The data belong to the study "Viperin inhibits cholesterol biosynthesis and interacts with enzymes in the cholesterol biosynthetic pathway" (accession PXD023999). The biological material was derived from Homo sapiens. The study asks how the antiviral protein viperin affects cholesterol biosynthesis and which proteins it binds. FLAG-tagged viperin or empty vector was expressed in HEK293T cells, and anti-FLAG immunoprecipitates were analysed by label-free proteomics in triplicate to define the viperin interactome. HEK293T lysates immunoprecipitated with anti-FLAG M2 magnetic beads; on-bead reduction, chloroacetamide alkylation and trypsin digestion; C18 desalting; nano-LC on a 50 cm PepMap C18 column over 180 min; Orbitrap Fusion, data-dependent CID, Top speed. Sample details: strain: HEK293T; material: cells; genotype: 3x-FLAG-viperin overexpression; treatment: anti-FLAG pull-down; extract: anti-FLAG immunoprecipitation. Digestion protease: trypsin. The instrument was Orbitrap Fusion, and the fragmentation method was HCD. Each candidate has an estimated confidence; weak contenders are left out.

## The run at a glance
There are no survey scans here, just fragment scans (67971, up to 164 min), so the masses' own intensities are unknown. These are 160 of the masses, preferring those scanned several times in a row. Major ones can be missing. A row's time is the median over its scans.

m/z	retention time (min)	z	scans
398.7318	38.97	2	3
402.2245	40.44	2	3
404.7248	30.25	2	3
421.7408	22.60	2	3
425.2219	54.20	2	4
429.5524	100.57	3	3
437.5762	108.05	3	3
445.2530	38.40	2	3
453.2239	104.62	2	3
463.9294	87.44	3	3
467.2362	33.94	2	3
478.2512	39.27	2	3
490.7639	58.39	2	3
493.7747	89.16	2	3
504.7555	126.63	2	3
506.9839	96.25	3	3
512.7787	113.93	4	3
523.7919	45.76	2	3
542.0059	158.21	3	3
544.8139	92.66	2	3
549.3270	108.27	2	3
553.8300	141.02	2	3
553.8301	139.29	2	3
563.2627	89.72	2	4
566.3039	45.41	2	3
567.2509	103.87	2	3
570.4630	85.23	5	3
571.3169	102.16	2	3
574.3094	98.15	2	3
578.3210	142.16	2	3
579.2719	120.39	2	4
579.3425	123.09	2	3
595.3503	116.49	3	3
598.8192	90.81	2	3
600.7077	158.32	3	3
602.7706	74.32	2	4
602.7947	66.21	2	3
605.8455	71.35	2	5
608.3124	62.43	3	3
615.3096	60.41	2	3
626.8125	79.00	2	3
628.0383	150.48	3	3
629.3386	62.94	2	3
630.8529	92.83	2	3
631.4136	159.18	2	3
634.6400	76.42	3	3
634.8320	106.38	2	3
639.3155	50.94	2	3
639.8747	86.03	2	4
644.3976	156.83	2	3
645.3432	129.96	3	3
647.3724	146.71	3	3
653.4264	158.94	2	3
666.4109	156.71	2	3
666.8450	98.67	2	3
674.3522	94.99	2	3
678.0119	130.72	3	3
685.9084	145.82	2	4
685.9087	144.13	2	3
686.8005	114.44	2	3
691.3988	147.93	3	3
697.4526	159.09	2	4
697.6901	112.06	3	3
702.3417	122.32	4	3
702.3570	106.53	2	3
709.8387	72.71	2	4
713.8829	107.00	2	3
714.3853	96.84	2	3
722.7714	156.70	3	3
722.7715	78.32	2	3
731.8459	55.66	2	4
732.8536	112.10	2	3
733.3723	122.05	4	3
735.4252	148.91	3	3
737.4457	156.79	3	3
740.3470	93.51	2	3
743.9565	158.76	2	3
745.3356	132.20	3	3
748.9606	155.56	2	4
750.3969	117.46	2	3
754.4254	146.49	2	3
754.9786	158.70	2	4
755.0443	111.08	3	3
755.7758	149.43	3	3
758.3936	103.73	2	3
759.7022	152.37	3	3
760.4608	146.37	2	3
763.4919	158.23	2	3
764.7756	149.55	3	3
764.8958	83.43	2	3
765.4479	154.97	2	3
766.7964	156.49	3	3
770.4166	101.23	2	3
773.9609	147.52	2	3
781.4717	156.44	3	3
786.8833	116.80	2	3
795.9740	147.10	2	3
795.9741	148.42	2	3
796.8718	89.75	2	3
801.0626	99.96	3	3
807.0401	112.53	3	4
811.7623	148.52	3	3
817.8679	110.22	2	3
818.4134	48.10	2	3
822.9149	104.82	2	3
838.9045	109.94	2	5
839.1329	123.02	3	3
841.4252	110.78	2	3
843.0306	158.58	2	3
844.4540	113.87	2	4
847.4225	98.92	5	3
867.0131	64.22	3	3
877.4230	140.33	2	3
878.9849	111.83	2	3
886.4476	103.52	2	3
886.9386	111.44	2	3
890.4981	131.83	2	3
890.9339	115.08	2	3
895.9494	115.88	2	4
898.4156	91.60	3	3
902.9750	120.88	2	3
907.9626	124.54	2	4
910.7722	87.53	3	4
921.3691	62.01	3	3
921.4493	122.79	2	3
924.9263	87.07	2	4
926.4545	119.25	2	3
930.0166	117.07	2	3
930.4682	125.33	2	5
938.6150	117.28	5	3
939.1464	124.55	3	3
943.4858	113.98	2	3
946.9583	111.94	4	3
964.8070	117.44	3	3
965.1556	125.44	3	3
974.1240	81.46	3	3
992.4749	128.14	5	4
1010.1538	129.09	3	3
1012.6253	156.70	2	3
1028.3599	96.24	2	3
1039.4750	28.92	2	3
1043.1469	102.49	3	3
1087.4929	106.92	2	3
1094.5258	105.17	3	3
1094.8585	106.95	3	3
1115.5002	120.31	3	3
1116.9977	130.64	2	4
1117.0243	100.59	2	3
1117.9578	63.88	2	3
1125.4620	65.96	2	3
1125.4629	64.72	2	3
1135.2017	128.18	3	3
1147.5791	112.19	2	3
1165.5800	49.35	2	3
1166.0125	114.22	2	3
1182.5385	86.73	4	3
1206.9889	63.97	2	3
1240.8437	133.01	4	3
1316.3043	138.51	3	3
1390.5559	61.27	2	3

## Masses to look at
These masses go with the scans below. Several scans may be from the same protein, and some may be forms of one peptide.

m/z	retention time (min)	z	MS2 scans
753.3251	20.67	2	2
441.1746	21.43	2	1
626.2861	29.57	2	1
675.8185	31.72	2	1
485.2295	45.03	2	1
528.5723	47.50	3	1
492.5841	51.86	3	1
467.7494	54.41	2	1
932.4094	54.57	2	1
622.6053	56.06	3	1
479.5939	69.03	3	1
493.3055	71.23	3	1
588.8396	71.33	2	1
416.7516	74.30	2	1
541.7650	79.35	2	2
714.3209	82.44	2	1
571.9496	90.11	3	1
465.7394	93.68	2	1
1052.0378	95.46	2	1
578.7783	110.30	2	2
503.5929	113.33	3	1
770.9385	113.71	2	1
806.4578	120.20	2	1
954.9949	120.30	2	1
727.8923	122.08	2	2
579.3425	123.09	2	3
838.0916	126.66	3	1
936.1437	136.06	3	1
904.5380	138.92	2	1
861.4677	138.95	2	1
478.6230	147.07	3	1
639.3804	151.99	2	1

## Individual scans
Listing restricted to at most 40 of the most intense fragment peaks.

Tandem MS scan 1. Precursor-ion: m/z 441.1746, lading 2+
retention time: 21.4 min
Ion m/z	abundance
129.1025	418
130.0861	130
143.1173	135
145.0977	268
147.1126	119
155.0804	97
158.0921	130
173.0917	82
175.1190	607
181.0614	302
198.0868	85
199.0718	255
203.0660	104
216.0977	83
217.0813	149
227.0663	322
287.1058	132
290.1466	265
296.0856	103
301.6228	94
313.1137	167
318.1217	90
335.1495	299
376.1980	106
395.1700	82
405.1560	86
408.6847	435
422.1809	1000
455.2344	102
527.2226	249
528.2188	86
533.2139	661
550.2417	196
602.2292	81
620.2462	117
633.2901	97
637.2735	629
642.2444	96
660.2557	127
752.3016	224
Plausible peptides:
1. EDSQSC(+57.02)R: high, 99%
Assignments:
y1: 175.1190
y2: 335.1495
y3: 422.1809
y4: 550.2417
y5: 637.2735
y6: 752.3016
y1-NH3: 158.0921
y2-NH3: 318.1217
y3-NH3: 405.1560
y4-NH3: 533.2139
y5-NH3: 620.2462
b2-H2O: 227.0663
a2: 217.0813
internal SQ-H2O: 198.0868
internal DS: 203.0660
internal SQ: 216.0977

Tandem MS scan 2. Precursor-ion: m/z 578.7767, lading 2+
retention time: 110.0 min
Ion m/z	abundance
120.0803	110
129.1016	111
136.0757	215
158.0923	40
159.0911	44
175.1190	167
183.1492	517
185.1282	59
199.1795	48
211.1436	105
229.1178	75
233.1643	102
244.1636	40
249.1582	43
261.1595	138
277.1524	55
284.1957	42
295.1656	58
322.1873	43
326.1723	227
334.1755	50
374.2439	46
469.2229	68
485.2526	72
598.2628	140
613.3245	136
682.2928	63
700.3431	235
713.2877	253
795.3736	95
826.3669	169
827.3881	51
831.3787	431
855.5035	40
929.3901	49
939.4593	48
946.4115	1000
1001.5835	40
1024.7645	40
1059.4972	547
Plausible peptides:
1. PLDMSQYFR: high, 99%
Assignments:
y1: 175.1190
y2: 322.1873
y3: 485.2526
y5: 700.3431
y6: 831.3787
y7: 946.4115
y8: 1059.4972
b2: 211.1436
b3: 326.1723
y1-NH3: 158.0923
y7-NH3: 929.3901
a2: 183.1492
internal LD: 229.1178
F immonium: 120.0803
Y immonium: 136.0757

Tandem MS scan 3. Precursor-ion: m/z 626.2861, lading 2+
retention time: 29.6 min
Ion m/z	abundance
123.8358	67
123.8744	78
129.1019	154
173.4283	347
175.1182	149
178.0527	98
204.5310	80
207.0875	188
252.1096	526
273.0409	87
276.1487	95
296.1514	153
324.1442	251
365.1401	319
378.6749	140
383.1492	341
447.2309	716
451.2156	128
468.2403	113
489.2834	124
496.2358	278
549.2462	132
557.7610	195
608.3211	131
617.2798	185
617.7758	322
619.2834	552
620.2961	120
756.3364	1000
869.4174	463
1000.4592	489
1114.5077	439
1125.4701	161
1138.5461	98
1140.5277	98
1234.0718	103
Plausible peptides:
1. HNMLHGDGTNR: high, 99%
Assignments:
y1: 175.1182
y4: 447.2309
y6: 619.2834
y7: 756.3364
y7 2+: 378.6749
y8: 869.4174
y9: 1000.4592
y10: 1114.5077
y10 2+: 557.7610
b2: 252.1096
b3: 383.1492
b4: 496.2358
y10-NH3 2+: 549.2462
b3-H2O: 365.1401
a4: 468.2403
p-H2O 2+: 617.2798
p-NH3 2+: 617.7758

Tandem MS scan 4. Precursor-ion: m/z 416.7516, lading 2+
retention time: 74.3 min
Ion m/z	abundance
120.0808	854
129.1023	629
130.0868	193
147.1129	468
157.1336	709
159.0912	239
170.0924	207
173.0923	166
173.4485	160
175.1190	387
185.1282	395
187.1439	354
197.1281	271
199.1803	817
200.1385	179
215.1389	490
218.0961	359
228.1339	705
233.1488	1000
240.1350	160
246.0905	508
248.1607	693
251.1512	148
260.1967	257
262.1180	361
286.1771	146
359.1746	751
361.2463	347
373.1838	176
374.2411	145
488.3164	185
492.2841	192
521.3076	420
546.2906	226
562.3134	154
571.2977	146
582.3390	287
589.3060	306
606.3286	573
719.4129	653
Plausible peptides:
1. ILNMLTK: high, 99%
Assignments:
y1: 147.1129
y2: 248.1607
y3: 361.2463
y4: 492.2841
y5: 606.3286
y6: 719.4129
y1-H2O: 129.1023
y1-NH3: 130.0868
y5-NH3: 589.3060
a2: 199.1803
internal LNM: 359.1746

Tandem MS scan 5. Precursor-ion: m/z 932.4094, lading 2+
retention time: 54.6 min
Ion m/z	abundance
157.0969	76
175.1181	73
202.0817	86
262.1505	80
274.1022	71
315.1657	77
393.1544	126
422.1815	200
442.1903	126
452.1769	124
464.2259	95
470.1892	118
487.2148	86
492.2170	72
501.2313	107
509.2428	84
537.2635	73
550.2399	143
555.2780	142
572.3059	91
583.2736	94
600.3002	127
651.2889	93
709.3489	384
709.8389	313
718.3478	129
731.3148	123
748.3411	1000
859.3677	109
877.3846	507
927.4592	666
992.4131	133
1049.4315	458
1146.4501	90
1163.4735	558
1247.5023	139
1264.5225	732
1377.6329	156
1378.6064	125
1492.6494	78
Plausible peptides:
1. VGESNLTNGDEPTQC(+57.02)SR: high, 99%
Assignments:
y1: 175.1181
y2: 262.1505
y3: 422.1815
y4: 550.2399
y5: 651.2889
y6: 748.3411
y7: 877.3846
y8: 992.4131
y9: 1049.4315
y10: 1163.4735
y11: 1264.5225
b2: 157.0969
b5: 487.2148
b6: 600.3002
y6-NH3: 731.3148
y7-H2O: 859.3677
y10-NH3: 1146.4501
y11-NH3: 1247.5023
b5-NH3: 470.1892
b6-NH3: 583.2736
a6: 572.3059
internal SN: 202.0817
internal GES: 274.1022
internal SNL: 315.1657

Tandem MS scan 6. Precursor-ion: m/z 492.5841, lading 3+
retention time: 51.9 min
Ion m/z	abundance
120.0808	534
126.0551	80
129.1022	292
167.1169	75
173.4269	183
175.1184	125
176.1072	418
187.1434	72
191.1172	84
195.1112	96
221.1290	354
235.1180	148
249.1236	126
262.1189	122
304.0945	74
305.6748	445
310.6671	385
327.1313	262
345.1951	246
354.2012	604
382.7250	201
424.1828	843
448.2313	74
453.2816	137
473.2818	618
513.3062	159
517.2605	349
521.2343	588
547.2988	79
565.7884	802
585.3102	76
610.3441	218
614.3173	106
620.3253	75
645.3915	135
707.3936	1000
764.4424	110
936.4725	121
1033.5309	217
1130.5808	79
Plausible peptides:
1. FTPPPNDPHGIQR: high, 99%
Assignments:
y1: 175.1184
y4: 473.2818
y5: 610.3441
y5 2+: 305.6748
y6: 707.3936
y6 2+: 354.2012
y8: 936.4725
y9: 1033.5309
y9 2+: 517.2605
y10: 1130.5808
y10 2+: 565.7884
y11 2+: 614.3173
b2: 249.1236
a2: 221.1290
internal PP-CO: 167.1169
internal PP: 195.1112
internal PH: 235.1180
internal PND: 327.1313
internal PPND: 424.1828
internal PPPND: 521.2343
F immonium: 120.0808

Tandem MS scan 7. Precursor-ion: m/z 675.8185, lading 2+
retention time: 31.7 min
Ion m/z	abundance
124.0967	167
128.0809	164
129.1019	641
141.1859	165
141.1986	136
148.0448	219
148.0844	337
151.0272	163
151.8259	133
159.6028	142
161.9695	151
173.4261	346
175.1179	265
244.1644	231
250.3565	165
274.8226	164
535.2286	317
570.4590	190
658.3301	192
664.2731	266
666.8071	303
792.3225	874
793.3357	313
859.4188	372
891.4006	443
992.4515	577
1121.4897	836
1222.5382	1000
Plausible peptides:
1. KTETVQEAC(+57.02)ER: high, 99%
Assignments:
y1: 175.1179
y4: 535.2286
y5: 664.2731
y6: 792.3225
y7: 891.4006
y8: 992.4515
y9: 1121.4897
y10: 1222.5382
p-H2O 2+: 666.8071

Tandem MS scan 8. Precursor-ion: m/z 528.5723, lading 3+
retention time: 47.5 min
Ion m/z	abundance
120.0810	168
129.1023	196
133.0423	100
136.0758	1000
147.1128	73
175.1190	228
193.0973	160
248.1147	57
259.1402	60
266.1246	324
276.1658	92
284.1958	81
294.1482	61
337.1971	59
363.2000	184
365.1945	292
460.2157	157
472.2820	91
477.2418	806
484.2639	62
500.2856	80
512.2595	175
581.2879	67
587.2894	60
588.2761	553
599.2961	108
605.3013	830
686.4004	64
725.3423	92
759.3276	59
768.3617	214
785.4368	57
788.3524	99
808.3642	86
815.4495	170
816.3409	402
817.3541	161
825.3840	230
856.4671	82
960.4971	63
Plausible peptides:
1. GAHVFSC(+57.02)GYQNSTR: high, 99%
Assignments:
y1: 175.1190
y2: 276.1658
y3: 363.2000
y4: 477.2418
y5: 605.3013
y6: 768.3617
y7: 825.3840
b3: 266.1246
b4: 365.1945
b5: 512.2595
b6: 599.2961
b7: 759.3276
b8: 816.3409
y2-NH3: 259.1402
y4-NH3: 460.2157
y5-H2O: 587.2894
y5-NH3: 588.2761
y5-H2O 2+: 294.1482
y7-NH3: 808.3642
b3-H2O: 248.1147
b6-H2O: 581.2879
a4: 337.1971
a5: 484.2639
a8: 788.3524
F immonium: 120.0810
C(cam) immonium: 133.0423
Y immonium: 136.0758

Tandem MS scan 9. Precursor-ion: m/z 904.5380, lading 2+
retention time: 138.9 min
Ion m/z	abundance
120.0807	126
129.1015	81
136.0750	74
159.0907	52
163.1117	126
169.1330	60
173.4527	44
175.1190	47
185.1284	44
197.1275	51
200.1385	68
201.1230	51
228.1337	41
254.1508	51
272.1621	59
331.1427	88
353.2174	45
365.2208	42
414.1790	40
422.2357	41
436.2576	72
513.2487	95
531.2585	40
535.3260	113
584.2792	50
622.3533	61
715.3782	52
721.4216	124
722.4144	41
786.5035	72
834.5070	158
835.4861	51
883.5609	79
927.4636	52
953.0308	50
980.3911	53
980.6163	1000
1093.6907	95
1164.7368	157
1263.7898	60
Plausible peptides:
1. ALSLC(+57.02)VALPPGLAVSVLK: fairly high, 90%
Assignments:
y8: 786.5035
y9: 883.5609
y10: 980.6163
y11: 1093.6907
y12: 1164.7368
y13: 1263.7898
b2: 185.1284
b3: 272.1621
b7: 715.3782
y1-H2O: 129.1015
b3-H2O: 254.1508
internal LS: 201.1230
internal C(+57.02)VA: 331.1427
internal LPPG: 365.2208
internal PPGLA: 436.2576
internal PPGLAV: 535.3260

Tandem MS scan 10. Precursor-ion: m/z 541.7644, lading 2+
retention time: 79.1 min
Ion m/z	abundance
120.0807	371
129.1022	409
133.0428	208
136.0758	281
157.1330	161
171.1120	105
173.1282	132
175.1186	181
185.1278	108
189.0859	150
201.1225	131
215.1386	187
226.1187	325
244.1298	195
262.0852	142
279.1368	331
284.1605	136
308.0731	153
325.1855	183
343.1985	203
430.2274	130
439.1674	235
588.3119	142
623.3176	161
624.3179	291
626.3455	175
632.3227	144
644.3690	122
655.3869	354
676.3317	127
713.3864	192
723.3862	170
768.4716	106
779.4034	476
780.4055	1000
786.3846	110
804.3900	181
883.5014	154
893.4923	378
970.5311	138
Plausible peptides:
1. DKVSLTC(+57.02)M(+15.99)I: high, 99%
Assignments:
y2: 279.1368
y3: 439.1674
b2: 244.1298
b3: 343.1985
b4: 430.2274
b6: 644.3690
b7: 804.3900
y2-CH4SO: 215.1386
y6-CH4SO: 676.3317
b2-H2O: 226.1187
b3-H2O: 325.1855
b6-H2O: 626.3455
b7-H2O: 786.3846
C(cam) immonium: 133.0428

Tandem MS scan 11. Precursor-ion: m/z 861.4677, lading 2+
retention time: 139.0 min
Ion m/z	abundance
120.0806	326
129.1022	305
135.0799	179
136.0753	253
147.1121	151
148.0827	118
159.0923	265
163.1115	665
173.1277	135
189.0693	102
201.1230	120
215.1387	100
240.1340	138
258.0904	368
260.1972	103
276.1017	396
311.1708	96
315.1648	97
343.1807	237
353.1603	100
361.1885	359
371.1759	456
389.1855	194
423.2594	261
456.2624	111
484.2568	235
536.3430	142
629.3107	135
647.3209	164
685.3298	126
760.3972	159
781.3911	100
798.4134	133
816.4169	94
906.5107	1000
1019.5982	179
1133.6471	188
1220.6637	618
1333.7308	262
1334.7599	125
Plausible peptides:
1. MGSIISNLPSWIYLK: high, 99%
Assignments:
y1: 147.1121
y2: 260.1972
y3: 423.2594
y4: 536.3430
y7: 906.5107
y8: 1019.5982
y9: 1133.6471
y10: 1220.6637
y11: 1333.7308
b2: 189.0693
b3: 276.1017
b4: 389.1855
b8: 816.4169
y1-H2O: 129.1022
b3-H2O: 258.0904
b4-H2O: 371.1759
b5-H2O: 484.2568
b7-H2O: 685.3298
b8-H2O: 798.4134
a4: 361.1885
internal SI-CO: 173.1277
internal SI: 201.1230
internal ISN: 315.1648
internal PSWIY: 647.3209
Y immonium: 136.0753
W immonium: 159.0923

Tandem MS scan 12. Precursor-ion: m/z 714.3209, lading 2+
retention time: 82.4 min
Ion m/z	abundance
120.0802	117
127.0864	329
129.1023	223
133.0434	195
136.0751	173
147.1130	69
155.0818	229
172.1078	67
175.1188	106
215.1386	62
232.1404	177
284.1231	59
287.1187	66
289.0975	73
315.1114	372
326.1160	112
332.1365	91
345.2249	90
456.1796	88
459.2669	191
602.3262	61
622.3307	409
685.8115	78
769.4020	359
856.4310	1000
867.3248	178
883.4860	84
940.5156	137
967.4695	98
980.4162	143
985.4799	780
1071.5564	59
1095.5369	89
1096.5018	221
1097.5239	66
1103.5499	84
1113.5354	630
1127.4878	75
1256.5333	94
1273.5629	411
Plausible peptides:
1. GPC(+57.02)QESFYNLGR: high, 99%
Assignments:
y1: 175.1188
y2: 232.1404
y3: 345.2249
y4: 459.2669
y5: 622.3307
y6: 769.4020
y7: 856.4310
y8: 985.4799
y9: 1113.5354
y10: 1273.5629
y11 2+: 685.8115
b2: 155.0818
b3: 315.1114
y8-H2O: 967.4695
y9-NH3: 1096.5018
y10-NH3: 1256.5333
a2: 127.0864
a3: 287.1187
internal C(+57.02)Q: 289.0975
F immonium: 120.0802
C(cam) immonium: 133.0434
Y immonium: 136.0751

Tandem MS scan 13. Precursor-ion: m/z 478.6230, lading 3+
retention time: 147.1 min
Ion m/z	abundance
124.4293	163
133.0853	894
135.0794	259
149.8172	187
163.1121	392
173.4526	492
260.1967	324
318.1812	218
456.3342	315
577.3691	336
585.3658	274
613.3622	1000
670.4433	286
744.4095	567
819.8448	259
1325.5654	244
Plausible peptides:
1. RTILEMLLGFLK: fairly high, 90%
Assignments:
y2: 260.1967
y5: 577.3691
b5: 613.3622
b6: 744.4095
internal LGF: 318.1812

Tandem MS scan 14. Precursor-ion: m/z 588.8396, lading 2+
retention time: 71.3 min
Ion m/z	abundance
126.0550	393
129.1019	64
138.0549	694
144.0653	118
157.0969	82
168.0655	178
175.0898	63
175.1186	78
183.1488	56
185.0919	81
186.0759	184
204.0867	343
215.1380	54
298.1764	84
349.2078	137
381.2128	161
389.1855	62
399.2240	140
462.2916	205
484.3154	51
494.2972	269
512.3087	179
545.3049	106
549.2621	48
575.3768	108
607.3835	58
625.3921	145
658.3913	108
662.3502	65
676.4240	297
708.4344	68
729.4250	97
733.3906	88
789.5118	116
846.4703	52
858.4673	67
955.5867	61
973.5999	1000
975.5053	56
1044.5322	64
Plausible peptides:
1. SPITIITTK with O-linked sugar of composition HexNAc1 (+203.079 Da); the site is not settled: fairly high, 90%
Assignments:
y3: 349.2078
y4: 462.2916
y5: 575.3768
y6: 676.4240
y7: 789.5118
b2: 185.0919
b3: 298.1764
b4: 399.2240
b5: 512.3087
b6: 625.3921
y1-H2O: 129.1019
b4-H2O: 381.2128
b5-H2O: 494.2972
b6-H2O: 607.3835
b7-H2O: 708.4344
a2: 157.0969
a5: 484.3154
HexNAc fragment oxonium: 138.0549
HexNAc fragment oxonium: 144.0653
HexNAc-2H2O oxonium: 168.0655
HexNAc-H2O oxonium: 186.0759
HexNAc oxonium: 204.0867
Y0: 973.5999
internal IT: 215.1380

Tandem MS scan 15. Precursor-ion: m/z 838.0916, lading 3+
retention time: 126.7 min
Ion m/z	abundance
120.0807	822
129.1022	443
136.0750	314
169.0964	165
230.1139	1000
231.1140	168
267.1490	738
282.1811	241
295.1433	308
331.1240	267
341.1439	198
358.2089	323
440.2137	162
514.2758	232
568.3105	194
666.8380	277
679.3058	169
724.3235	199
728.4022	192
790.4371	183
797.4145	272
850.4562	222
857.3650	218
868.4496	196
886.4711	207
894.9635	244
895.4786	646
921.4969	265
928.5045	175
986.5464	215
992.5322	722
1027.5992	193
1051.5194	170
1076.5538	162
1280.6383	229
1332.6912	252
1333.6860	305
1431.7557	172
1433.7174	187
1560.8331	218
Plausible peptides:
1. FFTDNVPALVQGFHAAPQDVKPN: fairly high, 90%
Assignments:
y2: 230.1139
y3: 358.2089
y7: 797.4145
y8: 868.4496
y10: 1076.5538
y12: 1280.6383
y17 2+: 894.9635
b2: 295.1433
b6: 724.3235
y17-NH3 2+: 886.4711
y19-H2O 2+: 992.5322
a2: 267.1490
internal PA: 169.0964
internal PAL: 282.1811
internal TDN: 331.1240
internal PQD: 341.1439
internal PQDV: 440.2137
internal PQDVK: 568.3105
F immonium: 120.0807

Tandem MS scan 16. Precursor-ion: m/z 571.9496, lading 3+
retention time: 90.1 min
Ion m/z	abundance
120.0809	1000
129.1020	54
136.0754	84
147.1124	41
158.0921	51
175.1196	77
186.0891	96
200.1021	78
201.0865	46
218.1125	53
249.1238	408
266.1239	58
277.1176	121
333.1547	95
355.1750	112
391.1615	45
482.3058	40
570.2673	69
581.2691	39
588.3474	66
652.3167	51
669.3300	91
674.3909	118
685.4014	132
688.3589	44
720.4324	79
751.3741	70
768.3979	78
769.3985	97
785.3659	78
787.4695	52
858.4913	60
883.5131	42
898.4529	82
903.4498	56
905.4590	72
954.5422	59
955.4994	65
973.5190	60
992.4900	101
Plausible peptides:
1. FENAFLSHVVSQHQA: high, 99%
Assignments:
y2: 218.1125
y3: 355.1750
y5: 570.2673
y6: 669.3300
y7: 768.3979
y8: 905.4590
y9: 992.4900
b2: 277.1176
b3: 391.1615
y2-H2O: 200.1021
y2-NH3: 201.0865
y7-NH3: 751.3741
a2: 249.1238
internal NA-CO: 158.0921
internal NA: 186.0891
internal QH: 266.1239
internal NAF: 333.1547
F immonium: 120.0809

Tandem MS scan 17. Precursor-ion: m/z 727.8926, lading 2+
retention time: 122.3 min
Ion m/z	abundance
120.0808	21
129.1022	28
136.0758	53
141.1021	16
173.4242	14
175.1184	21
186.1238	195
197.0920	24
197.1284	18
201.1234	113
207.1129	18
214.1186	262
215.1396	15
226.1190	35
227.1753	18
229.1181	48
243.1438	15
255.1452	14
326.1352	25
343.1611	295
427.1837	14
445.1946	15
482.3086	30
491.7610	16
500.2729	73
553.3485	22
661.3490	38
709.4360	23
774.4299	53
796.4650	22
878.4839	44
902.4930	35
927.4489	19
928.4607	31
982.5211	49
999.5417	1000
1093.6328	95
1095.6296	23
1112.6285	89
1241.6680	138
Plausible peptides:
1. NVEIPQLNQLMR: high, 99%
Assignments:
y1: 175.1184
y5: 661.3490
y6: 774.4299
y7: 902.4930
y8: 999.5417
y8 2+: 500.2729
y9: 1112.6285
y10: 1241.6680
b2: 214.1186
b3: 343.1611
y8-NH3: 982.5211
y8-NH3 2+: 491.7610
b2-NH3: 197.0920
b3-NH3: 326.1352
a2: 186.1238
internal VE-CO: 201.1234
internal PQ: 226.1190
internal VE: 229.1181

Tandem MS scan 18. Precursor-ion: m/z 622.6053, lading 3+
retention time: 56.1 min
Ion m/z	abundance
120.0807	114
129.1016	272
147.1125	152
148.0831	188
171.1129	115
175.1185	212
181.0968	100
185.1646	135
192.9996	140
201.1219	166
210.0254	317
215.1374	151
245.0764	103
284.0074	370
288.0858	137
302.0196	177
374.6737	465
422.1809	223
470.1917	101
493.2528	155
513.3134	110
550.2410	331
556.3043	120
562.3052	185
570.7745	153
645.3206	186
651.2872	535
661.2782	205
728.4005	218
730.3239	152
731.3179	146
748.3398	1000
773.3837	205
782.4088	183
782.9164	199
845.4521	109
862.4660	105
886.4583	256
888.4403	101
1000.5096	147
Plausible peptides:
1. VGESNLTN(+0.98)GDEPTQC(+57.02)SR at M+1: medium, 65%
2. VGESN(+0.98)LTNGDEPTQC(+57.02)SR at M+1: very low, 20%
Assignments under the best match:
y1: 175.1185
y3: 422.1809
y4: 550.2410
y5: 651.2872
y6: 748.3398
y6 2+: 374.6737
y6-H2O: 730.3239
y6-NH3: 731.3179
b5-NH3: 470.1917
a2: 129.1016
internal LT: 215.1374
internal DE: 245.0764

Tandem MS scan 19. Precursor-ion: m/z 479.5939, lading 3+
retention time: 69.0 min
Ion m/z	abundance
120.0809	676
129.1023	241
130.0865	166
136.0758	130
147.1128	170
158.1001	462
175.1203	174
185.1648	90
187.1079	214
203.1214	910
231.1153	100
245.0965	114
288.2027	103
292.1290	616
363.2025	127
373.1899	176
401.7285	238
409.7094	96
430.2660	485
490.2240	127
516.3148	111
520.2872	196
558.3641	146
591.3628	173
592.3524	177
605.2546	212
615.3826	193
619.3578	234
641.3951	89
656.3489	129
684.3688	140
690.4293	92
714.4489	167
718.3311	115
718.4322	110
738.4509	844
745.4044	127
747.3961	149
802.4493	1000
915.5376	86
Plausible peptides: not identified

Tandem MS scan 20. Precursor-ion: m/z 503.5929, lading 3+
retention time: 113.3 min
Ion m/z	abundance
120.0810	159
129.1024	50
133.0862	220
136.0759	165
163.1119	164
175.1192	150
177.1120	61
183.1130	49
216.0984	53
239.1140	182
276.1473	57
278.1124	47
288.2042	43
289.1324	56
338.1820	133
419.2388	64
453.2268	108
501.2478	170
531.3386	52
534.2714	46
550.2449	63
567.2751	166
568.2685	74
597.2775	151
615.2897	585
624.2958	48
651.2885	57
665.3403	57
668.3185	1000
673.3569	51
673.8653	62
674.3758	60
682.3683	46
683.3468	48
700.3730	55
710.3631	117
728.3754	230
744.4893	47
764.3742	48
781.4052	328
Plausible peptides:
1. HTVYNIITNFMR: high, 99%
Assignments:
y1: 175.1192
y3: 453.2268
y4: 567.2751
y5: 668.3185
y6: 781.4052
b2: 239.1140
b3: 338.1820
b4: 501.2478
b5: 615.2897
b6: 728.3754
y2-NH3: 289.1324
y4-NH3: 550.2449
y5-NH3: 651.2885
y6-NH3: 764.3742
b5-H2O: 597.2775
b6-H2O: 710.3631
internal TN: 216.0984
internal YN: 278.1124
F immonium: 120.0810
Y immonium: 136.0759

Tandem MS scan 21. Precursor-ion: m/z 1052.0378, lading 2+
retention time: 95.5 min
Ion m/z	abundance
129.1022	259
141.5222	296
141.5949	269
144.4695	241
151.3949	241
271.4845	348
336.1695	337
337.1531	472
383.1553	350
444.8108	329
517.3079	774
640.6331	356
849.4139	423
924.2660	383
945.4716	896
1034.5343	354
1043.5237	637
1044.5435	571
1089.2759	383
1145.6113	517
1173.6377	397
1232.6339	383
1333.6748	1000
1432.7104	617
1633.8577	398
Plausible peptides:
1. QEAAASLVTSTVGQQN(+0.98)GSVVR: fairly high, 90%
Assignments:
y5: 517.3079
y9: 945.4716
y10: 1044.5435
y11: 1145.6113
y12: 1232.6339
y13: 1333.6748
y14: 1432.7104
b4-NH3: 383.1553
p-NH3 2+: 1043.5237

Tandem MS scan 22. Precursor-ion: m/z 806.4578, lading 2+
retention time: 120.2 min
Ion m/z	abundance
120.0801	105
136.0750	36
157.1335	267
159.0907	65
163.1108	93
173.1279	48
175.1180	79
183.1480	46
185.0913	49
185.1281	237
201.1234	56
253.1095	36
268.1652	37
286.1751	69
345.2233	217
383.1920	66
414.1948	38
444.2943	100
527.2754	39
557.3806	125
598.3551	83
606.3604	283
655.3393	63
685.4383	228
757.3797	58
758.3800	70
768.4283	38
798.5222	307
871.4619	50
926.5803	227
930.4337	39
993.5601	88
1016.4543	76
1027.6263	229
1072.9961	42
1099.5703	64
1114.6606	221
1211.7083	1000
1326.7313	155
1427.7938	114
Plausible peptides:
1. ALTDPSTQLQLVGIR: high, 99%
Assignments:
y1: 175.1180
y3: 345.2233
y4: 444.2943
y5: 557.3806
y6: 685.4383
y7: 798.5222
y8: 926.5803
y9: 1027.6263
y10: 1114.6606
y11: 1211.7083
y11 2+: 606.3604
y12: 1326.7313
y13: 1427.7938
b2: 185.1281
b3: 286.1751
b3-H2O: 268.1652
b4-H2O: 383.1920
a2: 157.1335
internal PS: 185.0913
internal PSTQLQ: 655.3393

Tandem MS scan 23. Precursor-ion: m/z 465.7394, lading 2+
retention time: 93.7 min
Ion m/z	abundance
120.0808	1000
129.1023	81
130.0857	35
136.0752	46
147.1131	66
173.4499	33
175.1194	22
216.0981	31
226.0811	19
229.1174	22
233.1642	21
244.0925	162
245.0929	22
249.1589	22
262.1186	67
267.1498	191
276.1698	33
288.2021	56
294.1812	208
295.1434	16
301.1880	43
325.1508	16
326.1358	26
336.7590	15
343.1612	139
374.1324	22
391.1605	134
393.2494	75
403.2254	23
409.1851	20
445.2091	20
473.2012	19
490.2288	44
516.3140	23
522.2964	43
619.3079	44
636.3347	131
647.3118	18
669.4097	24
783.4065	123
Plausible peptides:
1. FFNEVFK: high, 99%
Assignments:
y1: 147.1131
y2: 294.1812
y3: 393.2494
y4: 522.2964
y5: 636.3347
y6: 783.4065
b2: 295.1434
b3: 409.1851
y1-H2O: 129.1023
y1-NH3: 130.0857
y2-H2O: 276.1698
y5-NH3: 619.3079
a2: 267.1498
internal NE-CO: 216.0981
internal NE-H2O: 226.0811
internal EV: 229.1174
internal NE: 244.0925
internal FN: 262.1186
internal NEV-H2O: 325.1508
internal NEV: 343.1612
internal FNE: 391.1605
internal FNEV: 490.2288
F immonium: 120.0808
internal NE M+1: 245.0929

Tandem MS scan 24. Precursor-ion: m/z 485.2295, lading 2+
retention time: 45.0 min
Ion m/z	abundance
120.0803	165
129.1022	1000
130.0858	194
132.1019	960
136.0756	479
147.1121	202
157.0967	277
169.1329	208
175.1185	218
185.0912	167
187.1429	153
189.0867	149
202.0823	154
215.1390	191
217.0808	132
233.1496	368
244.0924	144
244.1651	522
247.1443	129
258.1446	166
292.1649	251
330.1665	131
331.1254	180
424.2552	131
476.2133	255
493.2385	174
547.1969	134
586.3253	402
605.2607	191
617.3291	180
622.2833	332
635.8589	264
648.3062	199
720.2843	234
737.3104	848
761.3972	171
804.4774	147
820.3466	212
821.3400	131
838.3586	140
Plausible peptides:
1. KYSNEDTL: high, 99%
Assignments:
y1: 132.1019
y2: 233.1496
b2: 292.1649
b4: 493.2385
b5: 622.2833
b6: 737.3104
b7: 838.3586
y2-H2O: 215.1390
y3-H2O: 330.1665
b4-NH3: 476.2133
b5-NH3: 605.2607
b6-NH3: 720.2843
b7-H2O: 820.3466
internal DT-CO: 189.0867
internal SN: 202.0823
internal DT: 217.0808
internal NE: 244.0924
internal SNE: 331.1254
Y immonium: 136.0756

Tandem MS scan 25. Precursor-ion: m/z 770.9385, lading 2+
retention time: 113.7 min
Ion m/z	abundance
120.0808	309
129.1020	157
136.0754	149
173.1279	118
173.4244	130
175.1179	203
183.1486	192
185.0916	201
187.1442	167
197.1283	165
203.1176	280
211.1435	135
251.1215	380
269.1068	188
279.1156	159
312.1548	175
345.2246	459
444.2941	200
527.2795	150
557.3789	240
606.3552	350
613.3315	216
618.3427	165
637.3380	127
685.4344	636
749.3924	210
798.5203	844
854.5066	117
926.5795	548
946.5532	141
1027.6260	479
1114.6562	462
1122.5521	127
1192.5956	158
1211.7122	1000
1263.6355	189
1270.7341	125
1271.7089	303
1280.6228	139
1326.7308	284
Relative to scan 22, this peptide measures about 71.04 Da lighter. Recurring here: scan 22's y6, y7, y8, y9, y10, y11, y11 2+ and y12.
Plausible peptides:
1. LTDPSTQLQLVGIR: high, 99%
Assignments:
y1: 175.1179
y3: 345.2246
y4: 444.2941
y5: 557.3789
y6: 685.4344
y7: 798.5203
y8: 926.5795
y9: 1027.6260
y10: 1114.6562
y11: 1211.7122
y11 2+: 606.3552
y12: 1326.7308
b2-H2O: 197.1283
b3-H2O: 312.1548
a2: 187.1442
internal PS: 185.0916
internal PSTQL: 527.2795

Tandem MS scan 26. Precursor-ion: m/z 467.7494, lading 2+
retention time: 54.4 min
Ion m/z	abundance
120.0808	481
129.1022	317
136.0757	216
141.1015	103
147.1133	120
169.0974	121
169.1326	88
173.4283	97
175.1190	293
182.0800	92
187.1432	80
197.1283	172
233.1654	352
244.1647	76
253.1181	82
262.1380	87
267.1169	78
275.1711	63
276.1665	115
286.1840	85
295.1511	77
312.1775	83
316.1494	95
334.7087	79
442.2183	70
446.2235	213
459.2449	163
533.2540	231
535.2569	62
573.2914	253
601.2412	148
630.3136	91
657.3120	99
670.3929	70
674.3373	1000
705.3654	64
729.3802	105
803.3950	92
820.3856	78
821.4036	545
Plausible peptides:
1. IFTNFHR: medium, 70%
2. LFTNFHR: very low, 30%
Assignments under the best match:
y1: 175.1190
y2: 312.1775
y3: 459.2449
y4: 573.2914
y5: 674.3373
y6: 821.4036
y2-NH3: 295.1511
y3-NH3: 442.2183
y5-NH3: 657.3120
y6-H2O: 803.3950
a2: 233.1654
F immonium: 120.0808
Further peaks fit a co-eluting peptide: APLKPYPVSPSDK (3+), giving y1 147.1133, b2 169.0974, y2 262.1380, y4 446.2235, y5 533.2540, b6 670.3929, y7 729.3802

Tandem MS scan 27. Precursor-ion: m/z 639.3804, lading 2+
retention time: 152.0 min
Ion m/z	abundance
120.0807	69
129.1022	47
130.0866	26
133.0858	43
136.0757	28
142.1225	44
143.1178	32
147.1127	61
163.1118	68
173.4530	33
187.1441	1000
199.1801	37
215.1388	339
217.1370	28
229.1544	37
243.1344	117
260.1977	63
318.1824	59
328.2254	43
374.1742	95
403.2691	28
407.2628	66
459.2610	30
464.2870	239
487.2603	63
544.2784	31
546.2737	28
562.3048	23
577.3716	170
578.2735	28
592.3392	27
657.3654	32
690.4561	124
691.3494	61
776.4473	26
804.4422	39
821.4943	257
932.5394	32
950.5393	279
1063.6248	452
Plausible peptides:
1. TILEMLLGFLK: high, 99%
Assignments:
y1: 147.1127
y2: 260.1977
y3: 407.2628
y4: 464.2870
y5: 577.3716
y6: 690.4561
y7: 821.4943
y8: 950.5393
y9: 1063.6248
b2: 215.1388
b3: 328.2254
y1-H2O: 129.1022
y1-NH3: 130.0866
y8-H2O: 932.5394
a2: 187.1441
internal LE: 243.1344
internal LGF: 318.1824
internal LEM: 374.1742
internal ILEM: 487.2603
F immonium: 120.0807

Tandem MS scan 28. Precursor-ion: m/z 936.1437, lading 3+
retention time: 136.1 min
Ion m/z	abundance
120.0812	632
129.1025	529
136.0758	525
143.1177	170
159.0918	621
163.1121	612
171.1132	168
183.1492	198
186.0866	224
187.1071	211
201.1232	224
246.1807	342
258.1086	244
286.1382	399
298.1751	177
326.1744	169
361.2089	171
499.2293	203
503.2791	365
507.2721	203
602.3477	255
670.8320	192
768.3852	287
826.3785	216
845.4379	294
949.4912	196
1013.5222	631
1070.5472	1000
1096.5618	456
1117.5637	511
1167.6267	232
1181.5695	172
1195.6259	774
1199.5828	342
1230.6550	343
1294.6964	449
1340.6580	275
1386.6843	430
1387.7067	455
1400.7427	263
Plausible peptides:
1. GALWGLVHDFVVGQQEGPADQVAADVK: fairly high, 90%
Assignments:
y2: 246.1807
y3: 361.2089
y5: 503.2791
y6: 602.3477
y8: 845.4379
y10: 1013.5222
y10 2+: 507.2721
y11: 1070.5472
y12: 1199.5828
b9: 949.4912
b10: 1096.5618
b11: 1195.6259
b12: 1294.6964
y1-H2O: 129.1025
y12-H2O: 1181.5695
a11: 1167.6267
internal GL-CO: 143.1177
internal GL: 171.1132
internal GQ: 186.0866
internal QE: 258.1086
internal ADV: 286.1382
internal VHDF: 499.2293
F immonium: 120.0812
W immonium: 159.0918

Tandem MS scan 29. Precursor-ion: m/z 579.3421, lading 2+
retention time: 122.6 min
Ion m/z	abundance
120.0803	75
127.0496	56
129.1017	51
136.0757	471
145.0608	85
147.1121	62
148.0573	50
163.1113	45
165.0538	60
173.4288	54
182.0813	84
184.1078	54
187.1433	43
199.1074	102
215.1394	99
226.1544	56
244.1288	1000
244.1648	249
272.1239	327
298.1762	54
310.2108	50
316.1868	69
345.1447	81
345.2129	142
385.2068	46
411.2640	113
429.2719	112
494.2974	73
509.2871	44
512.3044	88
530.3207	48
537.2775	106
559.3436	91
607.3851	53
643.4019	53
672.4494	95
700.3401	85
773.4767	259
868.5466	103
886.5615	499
Plausible peptides: unidentified

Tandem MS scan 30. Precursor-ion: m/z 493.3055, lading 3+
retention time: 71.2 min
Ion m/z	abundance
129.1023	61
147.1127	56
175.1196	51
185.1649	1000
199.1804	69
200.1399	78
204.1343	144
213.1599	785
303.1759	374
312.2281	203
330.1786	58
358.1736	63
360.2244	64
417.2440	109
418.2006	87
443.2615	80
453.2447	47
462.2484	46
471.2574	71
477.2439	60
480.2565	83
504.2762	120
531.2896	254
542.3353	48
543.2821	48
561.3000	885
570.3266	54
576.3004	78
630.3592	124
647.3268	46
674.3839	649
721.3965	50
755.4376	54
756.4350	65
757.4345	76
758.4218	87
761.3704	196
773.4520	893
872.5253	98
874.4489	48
Plausible peptides: unidentified
A peptide near this m/z would explain some peaks: LVVLGSGGVGK (2+), giving y1 147.1127, y2 204.1343, b2 213.1599, b3 312.2281, y4 360.2244, y5 417.2440, y6 504.2762, y7 561.3000, y8 674.3839, y9 773.4520, y10 872.5253

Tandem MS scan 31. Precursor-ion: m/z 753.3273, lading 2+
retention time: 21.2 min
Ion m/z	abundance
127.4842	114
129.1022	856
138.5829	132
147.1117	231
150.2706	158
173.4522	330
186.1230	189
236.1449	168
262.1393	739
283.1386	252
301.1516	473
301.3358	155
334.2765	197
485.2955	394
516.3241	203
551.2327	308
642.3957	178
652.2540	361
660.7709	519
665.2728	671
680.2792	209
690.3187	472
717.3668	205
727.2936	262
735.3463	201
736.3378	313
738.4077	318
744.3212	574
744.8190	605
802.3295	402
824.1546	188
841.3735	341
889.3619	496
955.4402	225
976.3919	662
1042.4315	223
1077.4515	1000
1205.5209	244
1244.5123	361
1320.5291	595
Plausible peptides:
1. GKDQTSSHNSSDDK: high, 99%
Assignments:
y1: 147.1117
y2: 262.1393
y5: 551.2327
y6: 665.2728
y7: 802.3295
y8: 889.3619
y9: 976.3919
y10: 1077.4515
y11: 1205.5209
y12: 1320.5291
y12 2+: 660.7709
b2: 186.1230
b3: 301.1516
b8: 841.3735
b9: 955.4402
b12: 1244.5123
b13 2+: 680.2792
y1-H2O: 129.1022
y12-NH3 2+: 652.2540
b3-H2O: 283.1386
p-H2O 2+: 744.3212
p-NH3 2+: 744.8190

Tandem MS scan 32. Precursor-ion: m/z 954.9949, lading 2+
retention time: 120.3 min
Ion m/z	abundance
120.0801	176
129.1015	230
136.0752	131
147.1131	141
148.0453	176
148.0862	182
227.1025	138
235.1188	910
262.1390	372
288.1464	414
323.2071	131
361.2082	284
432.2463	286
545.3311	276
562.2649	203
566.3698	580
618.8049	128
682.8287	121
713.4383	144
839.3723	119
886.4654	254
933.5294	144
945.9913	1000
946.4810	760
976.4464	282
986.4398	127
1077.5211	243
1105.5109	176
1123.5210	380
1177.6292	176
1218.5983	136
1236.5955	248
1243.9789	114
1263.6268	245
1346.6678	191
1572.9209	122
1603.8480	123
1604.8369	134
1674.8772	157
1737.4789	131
Plausible peptides:
1. HPAGQQLDEFLQLAVDK: high, 99%
Assignments:
y1: 147.1131
y2: 262.1390
y3: 361.2082
y4: 432.2463
y5: 545.3311
y8: 933.5294
y10: 1177.6292
y14: 1603.8480
y15: 1674.8772
y16 2+: 886.4654
b2: 235.1188
b9: 976.4464
b10: 1123.5210
b10 2+: 562.2649
b11: 1236.5955
b11 2+: 618.8049
b12 2+: 682.8287
y1-H2O: 129.1015
b3-H2O: 288.1464
b10-H2O: 1105.5109
b11-H2O: 1218.5983
b12-H2O: 1346.6678
p-H2O 2+: 945.9913
p-NH3 2+: 946.4810
F immonium: 120.0801

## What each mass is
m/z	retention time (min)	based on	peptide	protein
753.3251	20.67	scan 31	GKDQTSSHNSSDDK	GLYR1
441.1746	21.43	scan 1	EDSQSC(+57.02)R	MMS19
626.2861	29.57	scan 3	HNMLHGDGTNR	CPT2
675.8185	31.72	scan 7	KTETVQEAC(+57.02)ER	DFFA
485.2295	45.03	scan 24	KYSNEDTL	EEF1G
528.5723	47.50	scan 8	GAHVFSC(+57.02)GYQNSTR	TAF2
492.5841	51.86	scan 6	FTPPPNDPHGIQR	MMS19
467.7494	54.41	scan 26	IFTNFHR (I or L uncertain)	PITPNB (or a close relative)
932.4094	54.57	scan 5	VGESNLTNGDEPTQC(+57.02)SR	MMS19
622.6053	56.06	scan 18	VGESNLTN(+0.98)GDEPTQC(+57.02)SR at M+1 (uncertain)	MMS19
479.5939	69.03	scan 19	not assigned	-
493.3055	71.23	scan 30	not assigned	-
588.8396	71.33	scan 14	SPITIITTK and O-linked sugar of composition HexNAc1 (+203.079 Da), position not fixed by the fragments	HCFC1
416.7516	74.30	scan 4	ILNMLTK	TAF2
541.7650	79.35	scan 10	DKVSLTC(+57.02)M(+15.99)I	-
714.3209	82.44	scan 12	GPC(+57.02)QESFYNLGR	GTF3C3
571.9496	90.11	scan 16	FENAFLSHVVSQHQA	ATP5F1A
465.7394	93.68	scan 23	FFNEVFK	CPT2
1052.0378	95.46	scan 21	QEAAASLVTSTVGQQN(+0.98)GSVVR	HCFC1
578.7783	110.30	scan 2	PLDMSQYFR	CPT2
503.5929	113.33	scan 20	HTVYNIITNFMR	MMS19
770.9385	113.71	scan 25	LTDPSTQLQLVGIR	MMS19
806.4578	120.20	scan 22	ALTDPSTQLQLVGIR	MMS19
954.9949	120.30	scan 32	HPAGQQLDEFLQLAVDK	MMS19
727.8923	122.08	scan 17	NVEIPQLNQLMR	MMS19
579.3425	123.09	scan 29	not assigned	-
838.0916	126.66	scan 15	FFTDNVPALVQGFHAAPQDVKPN	MMS19
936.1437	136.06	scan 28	GALWGLVHDFVVGQQEGPADQVAADVK	MMS19
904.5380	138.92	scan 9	ALSLC(+57.02)VALPPGLAVSVLK	MMS19
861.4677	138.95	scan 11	MGSIISNLPSWIYLK	HSD17B12
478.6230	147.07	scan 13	RTILEMLLGFLK	MMS19
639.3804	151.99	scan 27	TILEMLLGFLK	MMS19

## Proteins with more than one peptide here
- Scans 1, 5, 6, 9, 13, 15, 17, 18, 20, 22, 25, 27, 28 and 32: 13 peptides of MMS19 nucleotide excision repair protein homolog (MMS19, Q96T76). These scans cover residues 14-40, 115-132, 149-160, 226-238, 411-422, 451-465, 497-503, 535-551, 728-739, 768-784 and 868-890 of its 1030 residues.
- Scans 2, 3 and 23: 3 peptides of Carnitine O-palmitoyltransferase 2, mitochondrial (CPT2, P23786). These scans cover residues 211-219, 340-350 and 383-389 of its 658 residues.
- Scans 4 and 8: 2 peptides of Transcription initiation factor TFIID subunit 2 (TAF2, Q6P1X5). These scans cover residues 174-187 and 926-932 of its 1199 residues.
- Scans 14 and 21: 2 peptides of Host cell factor 1 (HCFC1, P51610). These scans cover residues 794-802 and 1053-1073 of its 2035 residues.